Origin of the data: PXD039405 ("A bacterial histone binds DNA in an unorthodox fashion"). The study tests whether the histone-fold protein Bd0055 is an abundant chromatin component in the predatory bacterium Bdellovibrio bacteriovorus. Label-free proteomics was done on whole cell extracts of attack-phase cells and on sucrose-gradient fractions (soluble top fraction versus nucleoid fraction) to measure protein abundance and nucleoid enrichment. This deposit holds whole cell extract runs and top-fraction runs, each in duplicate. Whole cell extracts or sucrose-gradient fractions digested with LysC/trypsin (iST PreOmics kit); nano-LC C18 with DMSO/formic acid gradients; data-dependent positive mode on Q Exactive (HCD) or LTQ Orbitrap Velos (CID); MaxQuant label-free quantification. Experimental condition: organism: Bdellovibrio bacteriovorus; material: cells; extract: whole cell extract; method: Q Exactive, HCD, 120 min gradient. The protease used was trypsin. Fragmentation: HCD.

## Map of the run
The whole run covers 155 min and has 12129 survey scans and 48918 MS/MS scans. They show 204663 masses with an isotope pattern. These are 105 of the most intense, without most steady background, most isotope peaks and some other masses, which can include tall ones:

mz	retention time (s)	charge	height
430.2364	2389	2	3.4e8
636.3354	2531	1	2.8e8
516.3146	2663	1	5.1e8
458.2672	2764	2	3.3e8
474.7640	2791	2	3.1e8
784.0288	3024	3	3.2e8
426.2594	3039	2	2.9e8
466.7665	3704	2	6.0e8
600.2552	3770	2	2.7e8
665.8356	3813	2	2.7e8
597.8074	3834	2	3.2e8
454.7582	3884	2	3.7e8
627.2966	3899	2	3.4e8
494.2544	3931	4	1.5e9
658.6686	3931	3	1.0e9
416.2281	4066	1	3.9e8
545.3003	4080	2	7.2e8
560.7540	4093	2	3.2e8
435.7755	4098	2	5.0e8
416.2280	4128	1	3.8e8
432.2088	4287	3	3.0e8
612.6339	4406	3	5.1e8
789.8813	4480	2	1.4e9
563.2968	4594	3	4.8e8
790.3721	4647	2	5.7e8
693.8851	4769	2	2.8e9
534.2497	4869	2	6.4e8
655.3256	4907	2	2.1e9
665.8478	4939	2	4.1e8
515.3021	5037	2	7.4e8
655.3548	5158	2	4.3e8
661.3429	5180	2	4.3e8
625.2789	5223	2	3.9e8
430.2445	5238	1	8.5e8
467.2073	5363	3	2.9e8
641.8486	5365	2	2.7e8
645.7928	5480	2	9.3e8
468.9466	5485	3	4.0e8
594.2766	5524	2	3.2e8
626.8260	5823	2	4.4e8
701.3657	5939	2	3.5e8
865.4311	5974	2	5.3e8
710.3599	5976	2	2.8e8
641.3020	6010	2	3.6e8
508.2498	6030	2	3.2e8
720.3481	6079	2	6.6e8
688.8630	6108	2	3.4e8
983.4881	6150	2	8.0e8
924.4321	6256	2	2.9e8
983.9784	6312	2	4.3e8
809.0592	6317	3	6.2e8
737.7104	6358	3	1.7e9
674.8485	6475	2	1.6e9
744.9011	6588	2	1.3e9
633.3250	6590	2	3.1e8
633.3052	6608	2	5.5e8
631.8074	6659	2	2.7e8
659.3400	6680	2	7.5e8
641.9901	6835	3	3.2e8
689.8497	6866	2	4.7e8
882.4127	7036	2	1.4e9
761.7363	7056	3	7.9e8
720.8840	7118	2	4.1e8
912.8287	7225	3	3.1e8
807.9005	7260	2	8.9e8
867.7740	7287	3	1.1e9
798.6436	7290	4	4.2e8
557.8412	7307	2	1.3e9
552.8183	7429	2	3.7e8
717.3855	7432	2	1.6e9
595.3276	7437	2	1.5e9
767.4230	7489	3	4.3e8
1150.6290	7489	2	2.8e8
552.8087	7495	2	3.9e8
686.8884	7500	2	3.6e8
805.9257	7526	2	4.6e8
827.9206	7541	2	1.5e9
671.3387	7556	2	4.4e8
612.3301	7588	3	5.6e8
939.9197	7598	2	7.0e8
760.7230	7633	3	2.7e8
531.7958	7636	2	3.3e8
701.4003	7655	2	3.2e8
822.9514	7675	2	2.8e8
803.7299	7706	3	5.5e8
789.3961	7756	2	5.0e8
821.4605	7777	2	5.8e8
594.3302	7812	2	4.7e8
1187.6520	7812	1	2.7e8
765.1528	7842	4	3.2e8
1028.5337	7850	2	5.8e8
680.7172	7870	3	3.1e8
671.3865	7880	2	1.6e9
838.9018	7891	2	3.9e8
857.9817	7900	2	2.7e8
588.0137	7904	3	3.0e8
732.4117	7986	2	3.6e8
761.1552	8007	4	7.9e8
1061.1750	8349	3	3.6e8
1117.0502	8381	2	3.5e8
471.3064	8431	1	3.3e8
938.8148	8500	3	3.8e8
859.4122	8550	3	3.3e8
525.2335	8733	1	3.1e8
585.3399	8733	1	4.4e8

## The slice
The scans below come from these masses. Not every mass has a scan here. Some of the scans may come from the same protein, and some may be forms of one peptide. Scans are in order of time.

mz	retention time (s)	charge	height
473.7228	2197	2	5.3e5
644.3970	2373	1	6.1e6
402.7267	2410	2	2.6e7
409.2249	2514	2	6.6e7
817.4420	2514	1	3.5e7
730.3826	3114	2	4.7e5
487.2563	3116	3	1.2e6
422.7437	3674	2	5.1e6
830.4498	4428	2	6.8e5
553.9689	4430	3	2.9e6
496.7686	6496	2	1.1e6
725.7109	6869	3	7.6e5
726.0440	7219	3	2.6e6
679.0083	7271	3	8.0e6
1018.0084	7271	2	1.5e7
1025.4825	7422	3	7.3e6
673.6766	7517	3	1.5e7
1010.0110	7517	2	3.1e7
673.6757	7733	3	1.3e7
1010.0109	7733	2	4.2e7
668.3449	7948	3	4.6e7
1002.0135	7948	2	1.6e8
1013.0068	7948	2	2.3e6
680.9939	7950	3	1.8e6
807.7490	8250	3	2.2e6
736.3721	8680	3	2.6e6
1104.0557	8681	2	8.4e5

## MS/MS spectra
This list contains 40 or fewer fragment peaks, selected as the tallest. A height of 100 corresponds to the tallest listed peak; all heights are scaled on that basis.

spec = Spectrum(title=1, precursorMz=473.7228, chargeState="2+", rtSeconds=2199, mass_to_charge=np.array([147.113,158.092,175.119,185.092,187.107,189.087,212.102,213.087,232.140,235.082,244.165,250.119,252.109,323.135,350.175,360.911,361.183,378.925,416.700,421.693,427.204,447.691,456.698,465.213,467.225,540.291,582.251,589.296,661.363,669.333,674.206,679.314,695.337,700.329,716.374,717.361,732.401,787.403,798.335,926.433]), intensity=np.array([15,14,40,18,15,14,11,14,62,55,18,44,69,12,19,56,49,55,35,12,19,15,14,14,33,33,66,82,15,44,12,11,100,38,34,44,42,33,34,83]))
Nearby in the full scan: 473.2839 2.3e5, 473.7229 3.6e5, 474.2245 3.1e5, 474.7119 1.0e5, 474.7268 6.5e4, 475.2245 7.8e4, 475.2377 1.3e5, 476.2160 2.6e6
Assignment: NHLDYER
Posterior probability: 90%
Next best: none in contention
Peak labels:
  158.09 y1-17
  175.12 y1
  235.08 b2-17
  252.11 b2
  416.70 y6(2+)
  465.21 parent-17(2+)
  467.23 y3
  582.25 y4
  695.34 y5

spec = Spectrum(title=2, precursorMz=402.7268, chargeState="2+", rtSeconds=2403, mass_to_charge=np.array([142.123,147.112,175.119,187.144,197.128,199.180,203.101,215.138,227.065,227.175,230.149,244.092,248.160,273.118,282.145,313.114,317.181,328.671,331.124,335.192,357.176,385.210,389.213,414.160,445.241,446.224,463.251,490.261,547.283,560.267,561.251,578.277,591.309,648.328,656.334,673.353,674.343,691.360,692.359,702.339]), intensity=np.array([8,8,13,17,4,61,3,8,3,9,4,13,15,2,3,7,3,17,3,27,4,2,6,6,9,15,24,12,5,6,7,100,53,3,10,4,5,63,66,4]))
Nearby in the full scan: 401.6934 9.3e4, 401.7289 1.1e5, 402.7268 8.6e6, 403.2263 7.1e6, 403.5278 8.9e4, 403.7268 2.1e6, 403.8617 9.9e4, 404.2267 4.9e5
Assignment: LLDQSTK
Posterior probability: 98%
Next best: none in contention
Peak labels:
  147.11 y1
  199.18 a2
  227.18 b2
  230.15 y2-18
  244.09 int(DQ)
  248.16 y2
  313.11 int(DQS-18)
  317.18 y3-18
  331.12 int(DQS)
  335.19 y3
  357.18 int(LDQ)
  445.24 y4-18
  446.22 y4-17
  463.25 y4
  560.27 y5-18
  561.25 y5-17
  578.28 y5
  673.35 y6-18
  691.36 y6
Looks chimeric with: ITTTVDR (2+, m/z 403.22): y1 175.12, b2 215.14, y3 389.21, y4 490.26, y5 591.31, y6 692.36

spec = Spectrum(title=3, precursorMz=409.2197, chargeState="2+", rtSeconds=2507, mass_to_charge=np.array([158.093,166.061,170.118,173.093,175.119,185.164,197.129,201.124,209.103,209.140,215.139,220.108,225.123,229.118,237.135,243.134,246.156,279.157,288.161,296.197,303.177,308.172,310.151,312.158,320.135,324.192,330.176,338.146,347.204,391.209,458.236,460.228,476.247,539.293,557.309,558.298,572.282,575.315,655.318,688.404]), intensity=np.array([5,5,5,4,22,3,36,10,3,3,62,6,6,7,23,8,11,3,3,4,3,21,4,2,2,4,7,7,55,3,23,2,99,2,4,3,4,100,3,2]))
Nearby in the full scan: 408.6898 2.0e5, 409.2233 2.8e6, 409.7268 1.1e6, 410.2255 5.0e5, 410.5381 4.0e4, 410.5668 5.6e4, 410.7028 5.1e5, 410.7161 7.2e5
Assignment: EIVETAR
Posterior probability: 90%
Next best: none in contention
Peak labels:
  158.09 y1-17
  173.09 int(TA)
  175.12 y1
  201.12 int(VE-28)
  215.14 a2
  225.12 b2-18
  229.12 int(VE)
  243.13 b2
  246.16 y2
  279.16 y5-18(2+)
  288.16 y5(2+)
  324.19 b3-18
  330.18 y3-17
  347.20 y3
  458.24 y4-18
  476.25 y4
  557.31 y5-18
  575.32 y5
  688.40 y6

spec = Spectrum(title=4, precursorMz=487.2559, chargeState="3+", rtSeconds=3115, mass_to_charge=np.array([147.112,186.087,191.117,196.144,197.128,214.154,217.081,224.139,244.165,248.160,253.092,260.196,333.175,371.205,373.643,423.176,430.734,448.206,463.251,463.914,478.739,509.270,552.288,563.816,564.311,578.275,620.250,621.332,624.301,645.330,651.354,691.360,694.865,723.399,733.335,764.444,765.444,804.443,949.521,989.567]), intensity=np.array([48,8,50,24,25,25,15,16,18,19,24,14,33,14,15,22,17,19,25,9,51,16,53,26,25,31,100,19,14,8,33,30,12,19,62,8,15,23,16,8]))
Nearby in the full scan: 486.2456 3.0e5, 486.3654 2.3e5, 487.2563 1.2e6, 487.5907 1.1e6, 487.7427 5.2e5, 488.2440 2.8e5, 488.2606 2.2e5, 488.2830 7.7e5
Against scan 2, the neutral mass is about 655.31 Da heavier. Shared peaks include that scan's y1, y2, y4, y5 and y6.
Assignment: AFDHK[Carbamidomethyl]LLDQSTK
Posterior probability: 90%
Next best: none in contention
Peak labels:
  147.11 y1
  191.12 a2
  248.16 y2
  463.25 y4
  563.82 y9(2+)
  578.28 y5
  621.33 y10(2+)
  691.36 y6
  694.87 y11(2+)
  804.44 y7
  989.57 y8

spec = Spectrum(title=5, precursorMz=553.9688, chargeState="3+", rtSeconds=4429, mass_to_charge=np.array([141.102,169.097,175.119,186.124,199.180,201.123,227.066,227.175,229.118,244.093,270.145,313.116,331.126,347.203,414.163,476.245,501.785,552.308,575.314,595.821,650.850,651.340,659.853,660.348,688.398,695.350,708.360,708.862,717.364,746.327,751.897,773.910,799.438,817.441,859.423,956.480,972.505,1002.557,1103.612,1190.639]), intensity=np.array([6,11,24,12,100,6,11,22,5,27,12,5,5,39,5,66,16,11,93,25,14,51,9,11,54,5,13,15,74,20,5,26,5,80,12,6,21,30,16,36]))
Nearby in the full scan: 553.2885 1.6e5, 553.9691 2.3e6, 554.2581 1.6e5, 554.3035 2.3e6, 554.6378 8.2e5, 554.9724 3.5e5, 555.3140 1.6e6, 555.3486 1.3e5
Compared with scan 3, this peptide measures about 842.46 Da heavier. The peaks in common include that scan's y1, y3, y4, y5 and y6.
Assignment: LLDQSTK[Carbamidomethyl]EIVETAR
Posterior probability: 90%
Next best: none in contention
Peak labels:
  175.12 y1
  199.18 a2
  201.12 int(LD-28)
  227.18 b2
  229.12 int(LD)
  244.09 int(DQ)
  313.12 int(DQS-18)
  331.13 int(DQS)
  347.20 y3
  476.25 y4
  501.79 y8(2+)
  552.31 y9(2+)
  575.31 y5
  595.82 y10(2+)
  650.85 y11-18(2+)
  651.34 y11-17(2+)
  659.85 y11(2+)
  688.40 y6
  708.36 y12-18(2+)
  708.86 y12-18(2+)+i
  717.36 y12(2+)
  773.91 y13(2+)
  799.44 y7-18
  817.44 y7
  972.51 b8
  1002.56 y8
  1103.61 y9
  1190.64 y10

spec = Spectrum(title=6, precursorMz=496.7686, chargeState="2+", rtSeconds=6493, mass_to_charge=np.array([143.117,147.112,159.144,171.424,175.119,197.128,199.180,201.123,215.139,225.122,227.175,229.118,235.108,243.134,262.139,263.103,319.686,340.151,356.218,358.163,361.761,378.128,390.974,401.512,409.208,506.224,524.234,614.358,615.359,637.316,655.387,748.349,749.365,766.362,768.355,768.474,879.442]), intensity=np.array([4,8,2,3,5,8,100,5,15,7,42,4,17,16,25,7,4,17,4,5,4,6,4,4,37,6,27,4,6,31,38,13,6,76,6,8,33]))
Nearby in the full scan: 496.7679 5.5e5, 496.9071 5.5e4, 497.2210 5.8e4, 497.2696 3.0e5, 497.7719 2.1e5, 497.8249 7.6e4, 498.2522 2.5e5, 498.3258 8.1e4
Assignment: LLEIDFDK
Posterior probability: 99%
Next best: none in contention
Peak labels:
  147.11 y1
  199.18 a2
  201.12 int(ID-28)
  215.14 int(LE-28)
  225.12 int(LE-18)
  227.18 b2
  229.12 int(ID)
  235.11 int(DF-28)
  243.13 int(LE)
  262.14 y2
  263.10 int(DF)
  340.15 int(EID-18)
  356.22 b3
  358.16 int(EID)
  378.13 int(DFD)
  409.21 y3
  506.22 y4-18
  524.23 y4
  637.32 y5
  748.35 y6-18
  766.36 y6
  879.44 y7

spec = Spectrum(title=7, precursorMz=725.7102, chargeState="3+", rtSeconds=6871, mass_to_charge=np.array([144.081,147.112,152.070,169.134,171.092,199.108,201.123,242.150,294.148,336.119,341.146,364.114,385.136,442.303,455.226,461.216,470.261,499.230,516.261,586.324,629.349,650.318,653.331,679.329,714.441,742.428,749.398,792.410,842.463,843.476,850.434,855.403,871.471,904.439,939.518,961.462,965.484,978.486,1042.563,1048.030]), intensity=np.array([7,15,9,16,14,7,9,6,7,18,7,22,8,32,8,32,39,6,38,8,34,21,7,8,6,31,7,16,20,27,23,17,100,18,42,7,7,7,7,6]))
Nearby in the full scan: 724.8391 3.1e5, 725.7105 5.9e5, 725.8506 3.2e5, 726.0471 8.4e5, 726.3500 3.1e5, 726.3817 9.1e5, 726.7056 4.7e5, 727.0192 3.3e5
Assignment: RMLDILEPTQQTVDQLM[Oxidation]K
Posterior probability: 99%
Next best: none in contention
Peak labels:
  147.11 y1
  199.11 int(PT)
  201.12 b3(2+)
  242.15 int(QL)
  294.15 y2
  455.23 int(PTQQ)
  499.23 b4-17
  516.26 b4
  629.35 b5
  650.32 y5
  742.43 b6
  843.48 a7
  850.43 y7
  871.47 b7
  961.46 y8-17
  978.49 y8

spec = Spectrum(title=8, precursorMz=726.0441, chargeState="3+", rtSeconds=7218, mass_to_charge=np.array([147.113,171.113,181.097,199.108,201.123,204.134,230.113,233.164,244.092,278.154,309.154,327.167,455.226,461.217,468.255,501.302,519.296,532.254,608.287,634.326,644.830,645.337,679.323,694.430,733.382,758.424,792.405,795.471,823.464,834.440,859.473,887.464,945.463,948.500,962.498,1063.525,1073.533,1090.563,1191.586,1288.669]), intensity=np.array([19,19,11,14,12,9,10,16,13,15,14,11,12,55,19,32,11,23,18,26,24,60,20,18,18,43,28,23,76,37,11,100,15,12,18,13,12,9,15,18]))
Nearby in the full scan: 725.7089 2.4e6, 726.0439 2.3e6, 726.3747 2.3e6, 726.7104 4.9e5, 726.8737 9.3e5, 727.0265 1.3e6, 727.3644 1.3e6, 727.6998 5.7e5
Assignment: RM[Oxidation]LDILEPTQQTVDQLMK as its M+1 isotope
Posterior probability: 99%
Next best: none in contention
Peak labels:
  147.11 y1
  171.11 int(PT-28)
  181.10 int(PT-18)
  199.11 int(PT)
  201.12 int(TV)
  230.11 int(TQ)
  244.09 int(DQ)
  278.15 y2
  309.15 y5-17(2+)
  327.17 int(PTQ)
  455.23 int(PTQQ)
  468.26 b4-64
  519.30 y4
  532.25 b4
  634.33 y5
  644.83 y11(2+)
  645.34 b5
  694.43 b6-64
  733.38 y6
  758.42 b6
  823.46 b7-64
  834.44 y7
  859.47 a7
  887.46 b7
  945.46 y8-17
  962.50 y8
  1073.53 y9-17
  1090.56 y9
  1191.59 y10
  1288.67 y11

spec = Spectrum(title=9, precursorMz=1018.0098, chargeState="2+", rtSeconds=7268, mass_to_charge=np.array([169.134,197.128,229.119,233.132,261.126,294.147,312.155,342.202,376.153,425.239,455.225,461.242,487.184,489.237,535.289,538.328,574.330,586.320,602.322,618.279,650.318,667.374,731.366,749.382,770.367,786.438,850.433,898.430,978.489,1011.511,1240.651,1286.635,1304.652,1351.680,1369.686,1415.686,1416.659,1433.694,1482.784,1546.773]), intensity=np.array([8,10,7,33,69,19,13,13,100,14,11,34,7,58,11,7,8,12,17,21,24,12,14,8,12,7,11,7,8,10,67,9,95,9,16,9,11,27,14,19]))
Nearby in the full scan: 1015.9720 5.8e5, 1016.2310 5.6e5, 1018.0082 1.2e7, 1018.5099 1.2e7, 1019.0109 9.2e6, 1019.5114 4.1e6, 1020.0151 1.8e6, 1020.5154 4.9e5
Relative to scan 7, the neutral mass is about 140.10 Da lighter. The peaks in common include scan 7's y2, y5, y7 and y8. Moved by the same mass: that scan's b4 to 376.15 (b3 here), b5 to 489.24 (b4 here), b6 to 602.32 (b5 here), b7 to 731.37 (b6 here).
Assignment: M[Oxidation]LDILEPTQQTVDQLM[Oxidation]K
Posterior probability: 99%
Next best: none in contention
Peak labels:
  197.13 b2-64
  229.12 int(LD)
  233.13 a2
  261.13 b2
  294.15 y2
  312.16 b3-64
  342.20 int(LDI)
  376.15 b3
  425.24 b4-64
  455.23 int(PTQQ)
  461.24 a4
  489.24 b4
  535.29 y4
  574.33 a5
  586.32 y5-64
  602.32 b5
  650.32 y5
  731.37 b6
  749.38 y6
  786.44 y7-64
  850.43 y7
  978.49 y8
  1240.65 y11-64
  1286.64 b11
  1304.65 y11
  1369.69 y12-64
  1415.69 y12-18
  1416.66 y12-17
  1433.69 y12
  1482.78 y13-64
  1546.77 y13

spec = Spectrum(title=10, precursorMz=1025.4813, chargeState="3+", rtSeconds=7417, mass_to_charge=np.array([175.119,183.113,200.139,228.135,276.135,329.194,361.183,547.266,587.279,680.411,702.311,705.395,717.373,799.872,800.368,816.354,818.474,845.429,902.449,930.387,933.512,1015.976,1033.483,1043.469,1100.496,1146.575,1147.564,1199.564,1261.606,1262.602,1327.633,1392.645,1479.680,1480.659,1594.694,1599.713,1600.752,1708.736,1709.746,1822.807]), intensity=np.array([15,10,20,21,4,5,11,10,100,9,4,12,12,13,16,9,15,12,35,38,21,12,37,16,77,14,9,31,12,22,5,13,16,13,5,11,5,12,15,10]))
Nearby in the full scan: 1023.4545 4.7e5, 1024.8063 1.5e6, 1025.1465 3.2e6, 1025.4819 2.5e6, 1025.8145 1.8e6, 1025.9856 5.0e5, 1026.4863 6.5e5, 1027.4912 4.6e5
Assignment: no reliable match
Some peaks fit a peptide that may have been co-isolated: QVINDSMDIMGGAGISMGPR (2+, m/z 1024.98): y1 175.12, b2 228.14, y3 329.19, y5 547.27, y7 717.37, y9 845.43, y10 902.45, y12 1146.58, y13 1261.61, y14 1392.65, y15 1479.68, y16 1594.69, y17 1708.74

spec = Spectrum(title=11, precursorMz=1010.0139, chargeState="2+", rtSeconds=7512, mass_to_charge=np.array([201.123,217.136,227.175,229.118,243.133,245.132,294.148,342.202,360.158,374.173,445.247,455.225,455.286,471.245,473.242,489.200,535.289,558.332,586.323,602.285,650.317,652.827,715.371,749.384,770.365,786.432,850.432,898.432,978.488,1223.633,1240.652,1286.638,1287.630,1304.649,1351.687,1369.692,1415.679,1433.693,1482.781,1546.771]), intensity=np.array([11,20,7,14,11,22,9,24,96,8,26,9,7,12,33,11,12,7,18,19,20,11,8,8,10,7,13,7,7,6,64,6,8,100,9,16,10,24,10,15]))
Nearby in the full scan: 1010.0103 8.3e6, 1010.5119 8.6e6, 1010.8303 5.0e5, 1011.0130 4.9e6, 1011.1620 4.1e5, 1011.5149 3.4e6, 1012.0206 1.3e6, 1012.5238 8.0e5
Against scan 9, this peptide measures about 15.99 Da lighter. Shared peaks include scan 9's y4, y5, y6, y7, y8, y11, y12 and y13. Shifted by that mass: that scan's b2 to 245.13, b3 to 360.16, b4 to 473.24, b5 to 586.32, b6 to 715.37.
Assignment: MLDILEPTQQTVDQLM[Oxidation]K
Posterior probability: 99%
Next best: none in contention
Peak labels:
  201.12 int(TV)
  217.14 a2
  227.18 int(IL)
  229.12 int(LD)
  243.13 int(LE)
  245.13 b2
  294.15 y2
  342.20 int(LDI)
  360.16 b3
  445.25 a4
  455.23 int(PTQQ)
  455.29 int(LDIL)
  471.25 int(DILE)
  473.24 b4
  535.29 y4
  558.33 a5
  586.32 b5
  650.32 y5
  652.83 y11(2+)
  715.37 b6
  749.38 y6
  786.43 y7-64
  850.43 y7
  978.49 y8
  1240.65 y11-64
  1286.64 y11-18
  1287.63 y11-17
  1304.65 y11
  1351.69 b12-18
  1369.69 b12
  1415.68 y12-18
  1433.69 y12
  1482.78 y13-64
  1546.77 y13

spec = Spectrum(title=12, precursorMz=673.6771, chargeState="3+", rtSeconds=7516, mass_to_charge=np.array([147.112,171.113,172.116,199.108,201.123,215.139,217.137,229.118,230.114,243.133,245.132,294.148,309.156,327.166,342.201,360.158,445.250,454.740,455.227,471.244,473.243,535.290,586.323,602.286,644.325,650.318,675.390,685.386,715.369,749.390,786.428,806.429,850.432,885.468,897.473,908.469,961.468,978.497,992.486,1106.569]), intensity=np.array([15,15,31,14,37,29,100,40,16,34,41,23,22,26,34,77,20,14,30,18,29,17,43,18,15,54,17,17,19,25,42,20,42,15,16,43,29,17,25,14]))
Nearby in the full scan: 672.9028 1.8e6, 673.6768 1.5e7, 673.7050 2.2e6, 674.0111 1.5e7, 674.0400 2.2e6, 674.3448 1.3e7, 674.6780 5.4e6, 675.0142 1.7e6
The same neutral mass as scan 11, in a different charge state and at about the same time. Recurring here: that scan's b5, b6, y2, y4, y5, y6, y7 and y8.
Assignment: MLDILEPTQQTVDQLM[Oxidation]K
Posterior probability: 99%
Next best: none in contention
Peak labels:
  147.11 y1
  171.11 int(PT-28)
  199.11 int(PT)
  201.12 int(TV)
  215.14 int(LE-28)
  217.14 a2
  229.12 int(LD)
  230.11 int(TQ)
  243.13 int(LE)
  245.13 b2
  294.15 y2
  309.16 int(PTQ-18)
  327.17 int(PTQ)
  342.20 int(LDI)
  360.16 b3
  445.25 a4
  455.23 b4-18
  471.24 int(DILE)
  473.24 b4
  535.29 y4
  586.32 b5
  644.33 y11-17(2+)
  650.32 y5
  685.39 y6-64
  715.37 b6
  749.39 y6
  850.43 y7
  961.47 y8-17
  978.50 y8

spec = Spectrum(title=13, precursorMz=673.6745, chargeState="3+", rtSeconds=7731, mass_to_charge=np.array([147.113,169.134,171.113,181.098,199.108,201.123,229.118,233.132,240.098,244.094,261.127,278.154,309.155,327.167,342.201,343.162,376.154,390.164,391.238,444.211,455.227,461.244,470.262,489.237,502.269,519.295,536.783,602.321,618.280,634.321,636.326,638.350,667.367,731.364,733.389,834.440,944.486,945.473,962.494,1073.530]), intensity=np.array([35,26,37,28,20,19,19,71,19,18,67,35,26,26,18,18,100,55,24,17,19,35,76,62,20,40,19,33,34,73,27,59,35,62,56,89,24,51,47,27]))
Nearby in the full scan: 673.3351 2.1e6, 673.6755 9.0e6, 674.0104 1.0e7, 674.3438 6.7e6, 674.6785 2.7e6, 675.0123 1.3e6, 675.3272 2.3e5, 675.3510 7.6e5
Against scan 9, the neutral mass is about 16.00 Da lighter. Recurring here: that scan's b2, b3, b4, b5 and b6. Shifted by that mass: scan 9's y4 to 519.30, y5 to 634.32, y6 to 733.39, y7 to 834.44, y8 to 962.49.
Assignment: M[Oxidation]LDILEPTQQTVDQLMK
Posterior probability: 99%
Next best: none in contention
Peak labels:
  147.11 y1
  171.11 int(PT-28)
  181.10 int(PT-18)
  199.11 int(PT)
  201.12 int(TV)
  229.12 int(LD)
  233.13 a2
  244.09 int(DQ)
  261.13 b2
  278.15 y2
  309.16 y5-17(2+)
  327.17 int(PTQ)
  342.20 int(LDI)
  343.16 int(VDQ)
  376.15 b3
  391.24 y3
  444.21 int(QTVD)
  455.23 int(PTQQ)
  461.24 a4
  489.24 b4
  502.27 y4-17
  519.30 y4
  602.32 b5
  634.32 y5
  667.37 b6-64
  731.36 b6
  733.39 y6
  834.44 y7
  944.49 y8-18
  945.47 y8-17
  962.49 y8
  1073.53 y9-17

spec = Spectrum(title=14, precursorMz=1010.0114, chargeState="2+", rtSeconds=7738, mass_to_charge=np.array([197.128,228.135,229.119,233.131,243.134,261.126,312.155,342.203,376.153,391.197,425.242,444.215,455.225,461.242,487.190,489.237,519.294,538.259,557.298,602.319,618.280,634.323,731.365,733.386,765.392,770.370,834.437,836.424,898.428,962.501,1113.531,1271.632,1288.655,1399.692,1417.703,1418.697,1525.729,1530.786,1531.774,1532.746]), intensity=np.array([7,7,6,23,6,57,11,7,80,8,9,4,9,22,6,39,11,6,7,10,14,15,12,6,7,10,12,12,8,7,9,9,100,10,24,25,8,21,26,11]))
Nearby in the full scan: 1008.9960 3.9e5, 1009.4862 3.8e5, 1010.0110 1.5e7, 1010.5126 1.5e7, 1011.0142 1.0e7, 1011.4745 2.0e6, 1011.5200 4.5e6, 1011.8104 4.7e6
Same neutral mass as scan 13, at another charge and at about the same time. Recurring here: scan 13's b4, b5, b6, y4, y5, y6, y7 and y8.
Assignment: M[Oxidation]LDILEPTQQTVDQLMK
Posterior probability: 99%
Next best: none in contention
Peak labels:
  197.13 b2-64
  229.12 int(LD)
  233.13 a2
  243.13 int(LE)
  261.13 b2
  312.16 b3-64
  342.20 int(LDI)
  376.15 b3
  425.24 b4-64
  455.23 int(PTQQ)
  461.24 a4
  489.24 b4
  519.29 y4
  602.32 b5
  634.32 y5
  731.37 b6
  733.39 y6
  834.44 y7
  962.50 y8
  1271.63 y11-17
  1288.66 y11
  1399.69 y12-18
  1417.70 y12
  1418.70 y12+i
  1530.79 y13

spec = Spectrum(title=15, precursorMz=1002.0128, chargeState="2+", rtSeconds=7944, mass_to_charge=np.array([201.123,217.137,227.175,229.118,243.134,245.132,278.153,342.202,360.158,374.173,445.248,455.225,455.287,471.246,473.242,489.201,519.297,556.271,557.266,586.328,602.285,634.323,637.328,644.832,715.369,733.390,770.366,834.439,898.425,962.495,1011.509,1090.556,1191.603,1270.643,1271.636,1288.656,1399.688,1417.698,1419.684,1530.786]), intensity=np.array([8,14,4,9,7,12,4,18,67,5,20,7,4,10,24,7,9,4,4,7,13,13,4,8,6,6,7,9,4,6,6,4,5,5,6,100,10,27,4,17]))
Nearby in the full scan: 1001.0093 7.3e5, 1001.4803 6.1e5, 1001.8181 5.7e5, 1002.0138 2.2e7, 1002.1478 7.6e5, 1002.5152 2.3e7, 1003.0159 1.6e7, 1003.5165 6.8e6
Against scan 13, this peptide measures about 15.99 Da lighter. Recurring here: scan 13's y2, y4, y5, y6, y7 and y8. Shifted by that mass: that scan's b2 to 245.13, b3 to 360.16, b4 to 473.24, b5 to 586.33, b6 to 715.37.
Assignment: MLDILEPTQQTVDQLMK
Posterior probability: 99%
Next best: none in contention
Peak labels:
  201.12 int(TV)
  217.14 a2
  227.18 int(IL)
  229.12 int(LD)
  243.13 int(LE)
  245.13 b2
  278.15 y2
  342.20 int(LDI)
  360.16 b3
  445.25 a4
  455.23 int(PTQQ)
  455.29 int(LDIL)
  471.25 int(DILE)
  473.24 b4
  519.30 y4
  556.27 int(PTQQT)
  586.33 b5
  634.32 y5
  644.83 y11(2+)
  715.37 b6
  733.39 y6
  834.44 y7
  962.50 y8
  1090.56 y9
  1191.60 y10
  1270.64 b11
  1271.64 y11-17
  1288.66 y11
  1399.69 y12-18
  1417.70 y12
  1530.79 y13

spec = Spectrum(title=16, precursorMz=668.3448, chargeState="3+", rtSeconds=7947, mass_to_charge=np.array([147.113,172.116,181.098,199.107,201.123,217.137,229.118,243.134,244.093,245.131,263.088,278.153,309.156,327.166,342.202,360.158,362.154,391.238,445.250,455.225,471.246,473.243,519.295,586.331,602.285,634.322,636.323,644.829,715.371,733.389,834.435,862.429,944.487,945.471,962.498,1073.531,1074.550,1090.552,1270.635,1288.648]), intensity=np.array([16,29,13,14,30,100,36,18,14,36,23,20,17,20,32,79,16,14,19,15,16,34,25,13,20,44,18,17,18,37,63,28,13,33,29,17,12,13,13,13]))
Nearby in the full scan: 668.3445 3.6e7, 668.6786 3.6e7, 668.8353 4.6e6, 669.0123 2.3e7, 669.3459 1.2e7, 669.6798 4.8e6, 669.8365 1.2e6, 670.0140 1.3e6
Same neutral mass as scan 15, at another charge and at about the same time. Shared peaks include that scan's y4, y5, y6, y7, y8, y9, y11 and y11(2+).
Assignment: MLDILEPTQQTVDQLMK
Posterior probability: 99%
Next best: none in contention
Peak labels:
  147.11 y1
  181.10 int(PT-18)
  199.11 int(PT)
  201.12 int(TV)
  217.14 a2
  229.12 int(LD)
  243.13 int(LE)
  244.09 int(DQ)
  245.13 b2
  278.15 y2
  309.16 y5-17(2+)
  327.17 int(PTQ)
  342.20 int(LDI)
  360.16 b3
  391.24 y3
  445.25 a4
  455.23 int(PTQQ)
  471.25 int(DILE)
  473.24 b4
  519.30 y4
  586.33 b5
  634.32 y5
  636.32 y11-17(2+)
  644.83 y11(2+)
  715.37 b6
  733.39 y6
  834.44 y7
  944.49 y8-18
  945.47 y8-17
  962.50 y8
  1073.53 y9-17
  1090.55 y9
  1270.64 b11
  1288.65 y11

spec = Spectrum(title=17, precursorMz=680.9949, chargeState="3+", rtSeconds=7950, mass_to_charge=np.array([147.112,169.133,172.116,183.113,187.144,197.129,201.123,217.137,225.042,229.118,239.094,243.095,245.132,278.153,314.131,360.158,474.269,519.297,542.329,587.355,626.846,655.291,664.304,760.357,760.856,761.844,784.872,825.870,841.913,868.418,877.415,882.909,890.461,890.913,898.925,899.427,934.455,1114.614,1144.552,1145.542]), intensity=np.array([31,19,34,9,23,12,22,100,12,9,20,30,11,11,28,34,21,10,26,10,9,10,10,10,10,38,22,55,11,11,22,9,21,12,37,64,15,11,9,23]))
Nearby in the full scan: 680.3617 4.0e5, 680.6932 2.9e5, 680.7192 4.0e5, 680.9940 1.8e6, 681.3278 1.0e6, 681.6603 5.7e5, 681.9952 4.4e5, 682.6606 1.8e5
Assignment: MLDILEPTQQTVDQLMK and a calcium ion in place of two protons (+37.947 Da), position not fixed by the fragments
Posterior probability: 40%
Next best: none in contention
Peak labels:
  147.11 y1
  217.14 a2
  245.13 b2
  278.15 y2
  360.16 b3
  519.30 y4
  655.29 y11-17(2+)
  784.87 y13(2+)
  898.93 y15(2+)
  899.43 y15(2+)+i

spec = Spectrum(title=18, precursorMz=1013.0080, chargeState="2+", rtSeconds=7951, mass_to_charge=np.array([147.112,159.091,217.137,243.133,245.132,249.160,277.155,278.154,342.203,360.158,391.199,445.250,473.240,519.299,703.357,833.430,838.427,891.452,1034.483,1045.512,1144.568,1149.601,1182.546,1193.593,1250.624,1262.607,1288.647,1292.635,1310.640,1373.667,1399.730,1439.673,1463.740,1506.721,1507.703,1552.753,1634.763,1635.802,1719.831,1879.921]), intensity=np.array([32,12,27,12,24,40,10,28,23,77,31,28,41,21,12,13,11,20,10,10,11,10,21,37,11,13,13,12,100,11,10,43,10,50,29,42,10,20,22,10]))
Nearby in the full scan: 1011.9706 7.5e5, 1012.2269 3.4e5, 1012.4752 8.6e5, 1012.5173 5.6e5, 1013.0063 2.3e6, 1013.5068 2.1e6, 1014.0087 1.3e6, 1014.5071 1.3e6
Relative to scan 16, this peptide measures about 21.99 Da heavier. Recurring here: that scan's b2, b3, b4, y1, y2, y4 and y11. Shifted by that mass: that scan's b11 to 1292.64.
Assignment: MLDILEPTQQTVDQLMK + a sodium ion in place of a proton (+21.982 Da) (site open)
Posterior probability: 90%
Next best: none in contention
Peak labels:
  147.11 y1
  217.14 a2
  245.13 b2
  278.15 y2
  342.20 int(LDI)
  360.16 b3
  445.25 a4
  473.24 b4
  519.30 y4
  833.43 y14(2+)
  1045.51 b9-18
  1288.65 y11
  1292.64 b11
  1373.67 b12-18
  1439.67 y12
  1506.72 b13
  1552.75 y13
  1634.76 b14

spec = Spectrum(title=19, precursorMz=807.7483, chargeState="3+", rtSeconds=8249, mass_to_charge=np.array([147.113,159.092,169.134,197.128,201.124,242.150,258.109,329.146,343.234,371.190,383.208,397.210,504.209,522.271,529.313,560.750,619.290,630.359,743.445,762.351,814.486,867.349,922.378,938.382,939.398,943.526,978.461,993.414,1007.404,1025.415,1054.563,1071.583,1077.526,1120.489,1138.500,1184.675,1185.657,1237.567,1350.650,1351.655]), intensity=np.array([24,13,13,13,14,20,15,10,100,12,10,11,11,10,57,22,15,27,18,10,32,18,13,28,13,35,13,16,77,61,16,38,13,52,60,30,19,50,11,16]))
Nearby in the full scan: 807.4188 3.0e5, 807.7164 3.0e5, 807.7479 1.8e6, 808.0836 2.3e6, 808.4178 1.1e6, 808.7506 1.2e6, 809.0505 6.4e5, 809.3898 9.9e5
Assignment: DLVGHDDDASLVLQEALTWPVK
Posterior probability: 99%
Next best: none in contention
Peak labels:
  147.11 y1
  159.09 immonium W
  169.13 int(PV-28)
  197.13 int(PV)
  201.12 a2
  242.15 int(LQ)
  258.11 int(QE)
  329.15 int(QEA)
  343.23 y3
  371.19 int(LQE)
  383.21 int(WPV)
  504.21 b10-18(2+)
  522.27 b5
  529.31 y4
  560.75 b11-18(2+)
  619.29 b12(2+)
  630.36 y5
  743.45 y6
  814.49 y7
  867.35 b8
  938.38 b9
  943.53 y8
  1007.40 b10-18
  1025.42 b10
  1054.56 y9-17
  1071.58 y9
  1120.49 b11-18
  1138.50 b11
  1184.68 y10
  1237.57 b12
  1350.65 b13
  1351.66 b13+i

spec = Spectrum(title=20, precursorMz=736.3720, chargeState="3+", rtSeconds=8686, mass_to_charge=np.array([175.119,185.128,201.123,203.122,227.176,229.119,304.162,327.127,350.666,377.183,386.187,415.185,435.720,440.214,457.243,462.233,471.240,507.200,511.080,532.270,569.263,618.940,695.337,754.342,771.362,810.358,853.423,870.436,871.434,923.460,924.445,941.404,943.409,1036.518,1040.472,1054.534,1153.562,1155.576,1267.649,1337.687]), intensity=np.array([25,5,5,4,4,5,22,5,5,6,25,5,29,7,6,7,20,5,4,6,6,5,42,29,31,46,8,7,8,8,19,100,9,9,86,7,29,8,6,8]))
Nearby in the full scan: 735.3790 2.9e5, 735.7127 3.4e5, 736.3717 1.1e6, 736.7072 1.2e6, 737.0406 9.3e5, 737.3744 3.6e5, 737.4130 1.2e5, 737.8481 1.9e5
Assignment: QSGALENAVALLVMDYVEER
Posterior probability: 99%
Next best: none in contention
Peak labels:
  175.12 y1
  185.13 int(AL)
  201.12 int(VE-28)
  227.18 int(LL)
  229.12 int(VE)
  304.16 y2
  327.13 b4-17
  415.19 y3-18
  440.21 b5-17
  457.24 b5
  532.27 y4
  569.26 b6-17
  695.34 y5
  754.34 b8-17
  771.36 b8
  810.36 y6
  870.44 b9
  923.46 b10-18
  924.45 b10-17
  941.40 y7
  1040.47 y8
  1054.53 b11
  1153.56 y9
  1337.69 y11

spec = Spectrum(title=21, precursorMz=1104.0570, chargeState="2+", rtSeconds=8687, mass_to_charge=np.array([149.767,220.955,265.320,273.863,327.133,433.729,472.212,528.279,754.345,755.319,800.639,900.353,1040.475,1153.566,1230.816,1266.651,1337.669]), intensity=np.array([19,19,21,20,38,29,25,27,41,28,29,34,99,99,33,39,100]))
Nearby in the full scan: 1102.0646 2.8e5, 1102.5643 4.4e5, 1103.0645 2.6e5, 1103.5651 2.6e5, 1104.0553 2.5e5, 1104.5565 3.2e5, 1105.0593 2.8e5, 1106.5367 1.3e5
Same neutral mass as scan 20, in a different charge state and at about the same time. The peaks in common include that scan's y8, y9 and y11.
Assignment: QSGALENAVALLVMDYVEER
Posterior probability: 60%
Next best: none in contention
Peak labels:
  327.13 b4-17
  754.35 b8-17
  1040.48 y8
  1153.57 y9
  1266.65 y10
  1337.67 y11

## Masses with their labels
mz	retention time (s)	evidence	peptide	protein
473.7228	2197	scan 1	NHLDYER	rsmJ
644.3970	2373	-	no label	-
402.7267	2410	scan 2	LLDQSTK	rpsJ
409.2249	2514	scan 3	EIVETAR	rpsJ
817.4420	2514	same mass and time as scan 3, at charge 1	EIVETAR	rpsJ
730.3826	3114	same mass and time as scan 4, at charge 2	AFDHK[Carbamidomethyl]LLDQSTK	rpsJ
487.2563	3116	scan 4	AFDHK[Carbamidomethyl]LLDQSTK	rpsJ
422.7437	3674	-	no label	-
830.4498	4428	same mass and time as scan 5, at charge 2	LLDQSTK[Carbamidomethyl]EIVETAR	rpsJ
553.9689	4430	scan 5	LLDQSTK[Carbamidomethyl]EIVETAR	rpsJ
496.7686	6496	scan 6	LLEIDFDK	rsmJ
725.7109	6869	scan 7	RMLDILEPTQQTVDQLM[Oxidation]K	rpsJ
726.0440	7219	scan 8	RM[Oxidation]LDILEPTQQTVDQLMK as its M+1 isotope	rpsJ
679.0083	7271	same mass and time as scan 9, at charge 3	M[Oxidation]LDILEPTQQTVDQLM[Oxidation]K	rpsJ
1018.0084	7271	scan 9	M[Oxidation]LDILEPTQQTVDQLM[Oxidation]K	rpsJ
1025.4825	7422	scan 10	no label	-
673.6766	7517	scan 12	MLDILEPTQQTVDQLM[Oxidation]K	rpsJ
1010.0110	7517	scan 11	MLDILEPTQQTVDQLM[Oxidation]K	rpsJ
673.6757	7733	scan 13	M[Oxidation]LDILEPTQQTVDQLMK	rpsJ
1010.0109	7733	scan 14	M[Oxidation]LDILEPTQQTVDQLMK	rpsJ
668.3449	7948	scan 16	MLDILEPTQQTVDQLMK	rpsJ
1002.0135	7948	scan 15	MLDILEPTQQTVDQLMK	rpsJ
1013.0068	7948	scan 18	MLDILEPTQQTVDQLMK, carrying a sodium ion in place of a proton (+21.982 Da) at an undetermined site	rpsJ
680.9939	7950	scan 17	MLDILEPTQQTVDQLMK plus a calcium ion in place of two protons (+37.947 Da), site not determined (only a guess)	rpsJ, if the peptide is right
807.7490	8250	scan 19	DLVGHDDDASLVLQEALTWPVK	rsmJ
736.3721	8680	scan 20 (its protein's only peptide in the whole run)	QSGALENAVALLVMDYVEER	Uncharacterized protein (Q6MP79) (rests on one peptide)
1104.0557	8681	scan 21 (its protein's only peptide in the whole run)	QSGALENAVALLVMDYVEER (uncertain)	Uncharacterized protein (Q6MP79), if the peptide is right (rests on one peptide)

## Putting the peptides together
- Scans 1, 6 and 19: 3 peptides of Ribosomal RNA small subunit methyltransferase J (rsmJ, Q6MQB7). These scans cover residues 64-78 and 197-218 of its 252 residues.
- Scans 2, 3, 4, 5, 7, 8, 9, 11, 12, 13, 14, 15, 16 and 18: 6 peptides of Small ribosomal subunit protein uS10 (rpsJ, Q6MJ14). These scans cover residues 12-30 and 72-89 of its 105 residues. Scan 17 may belong here too.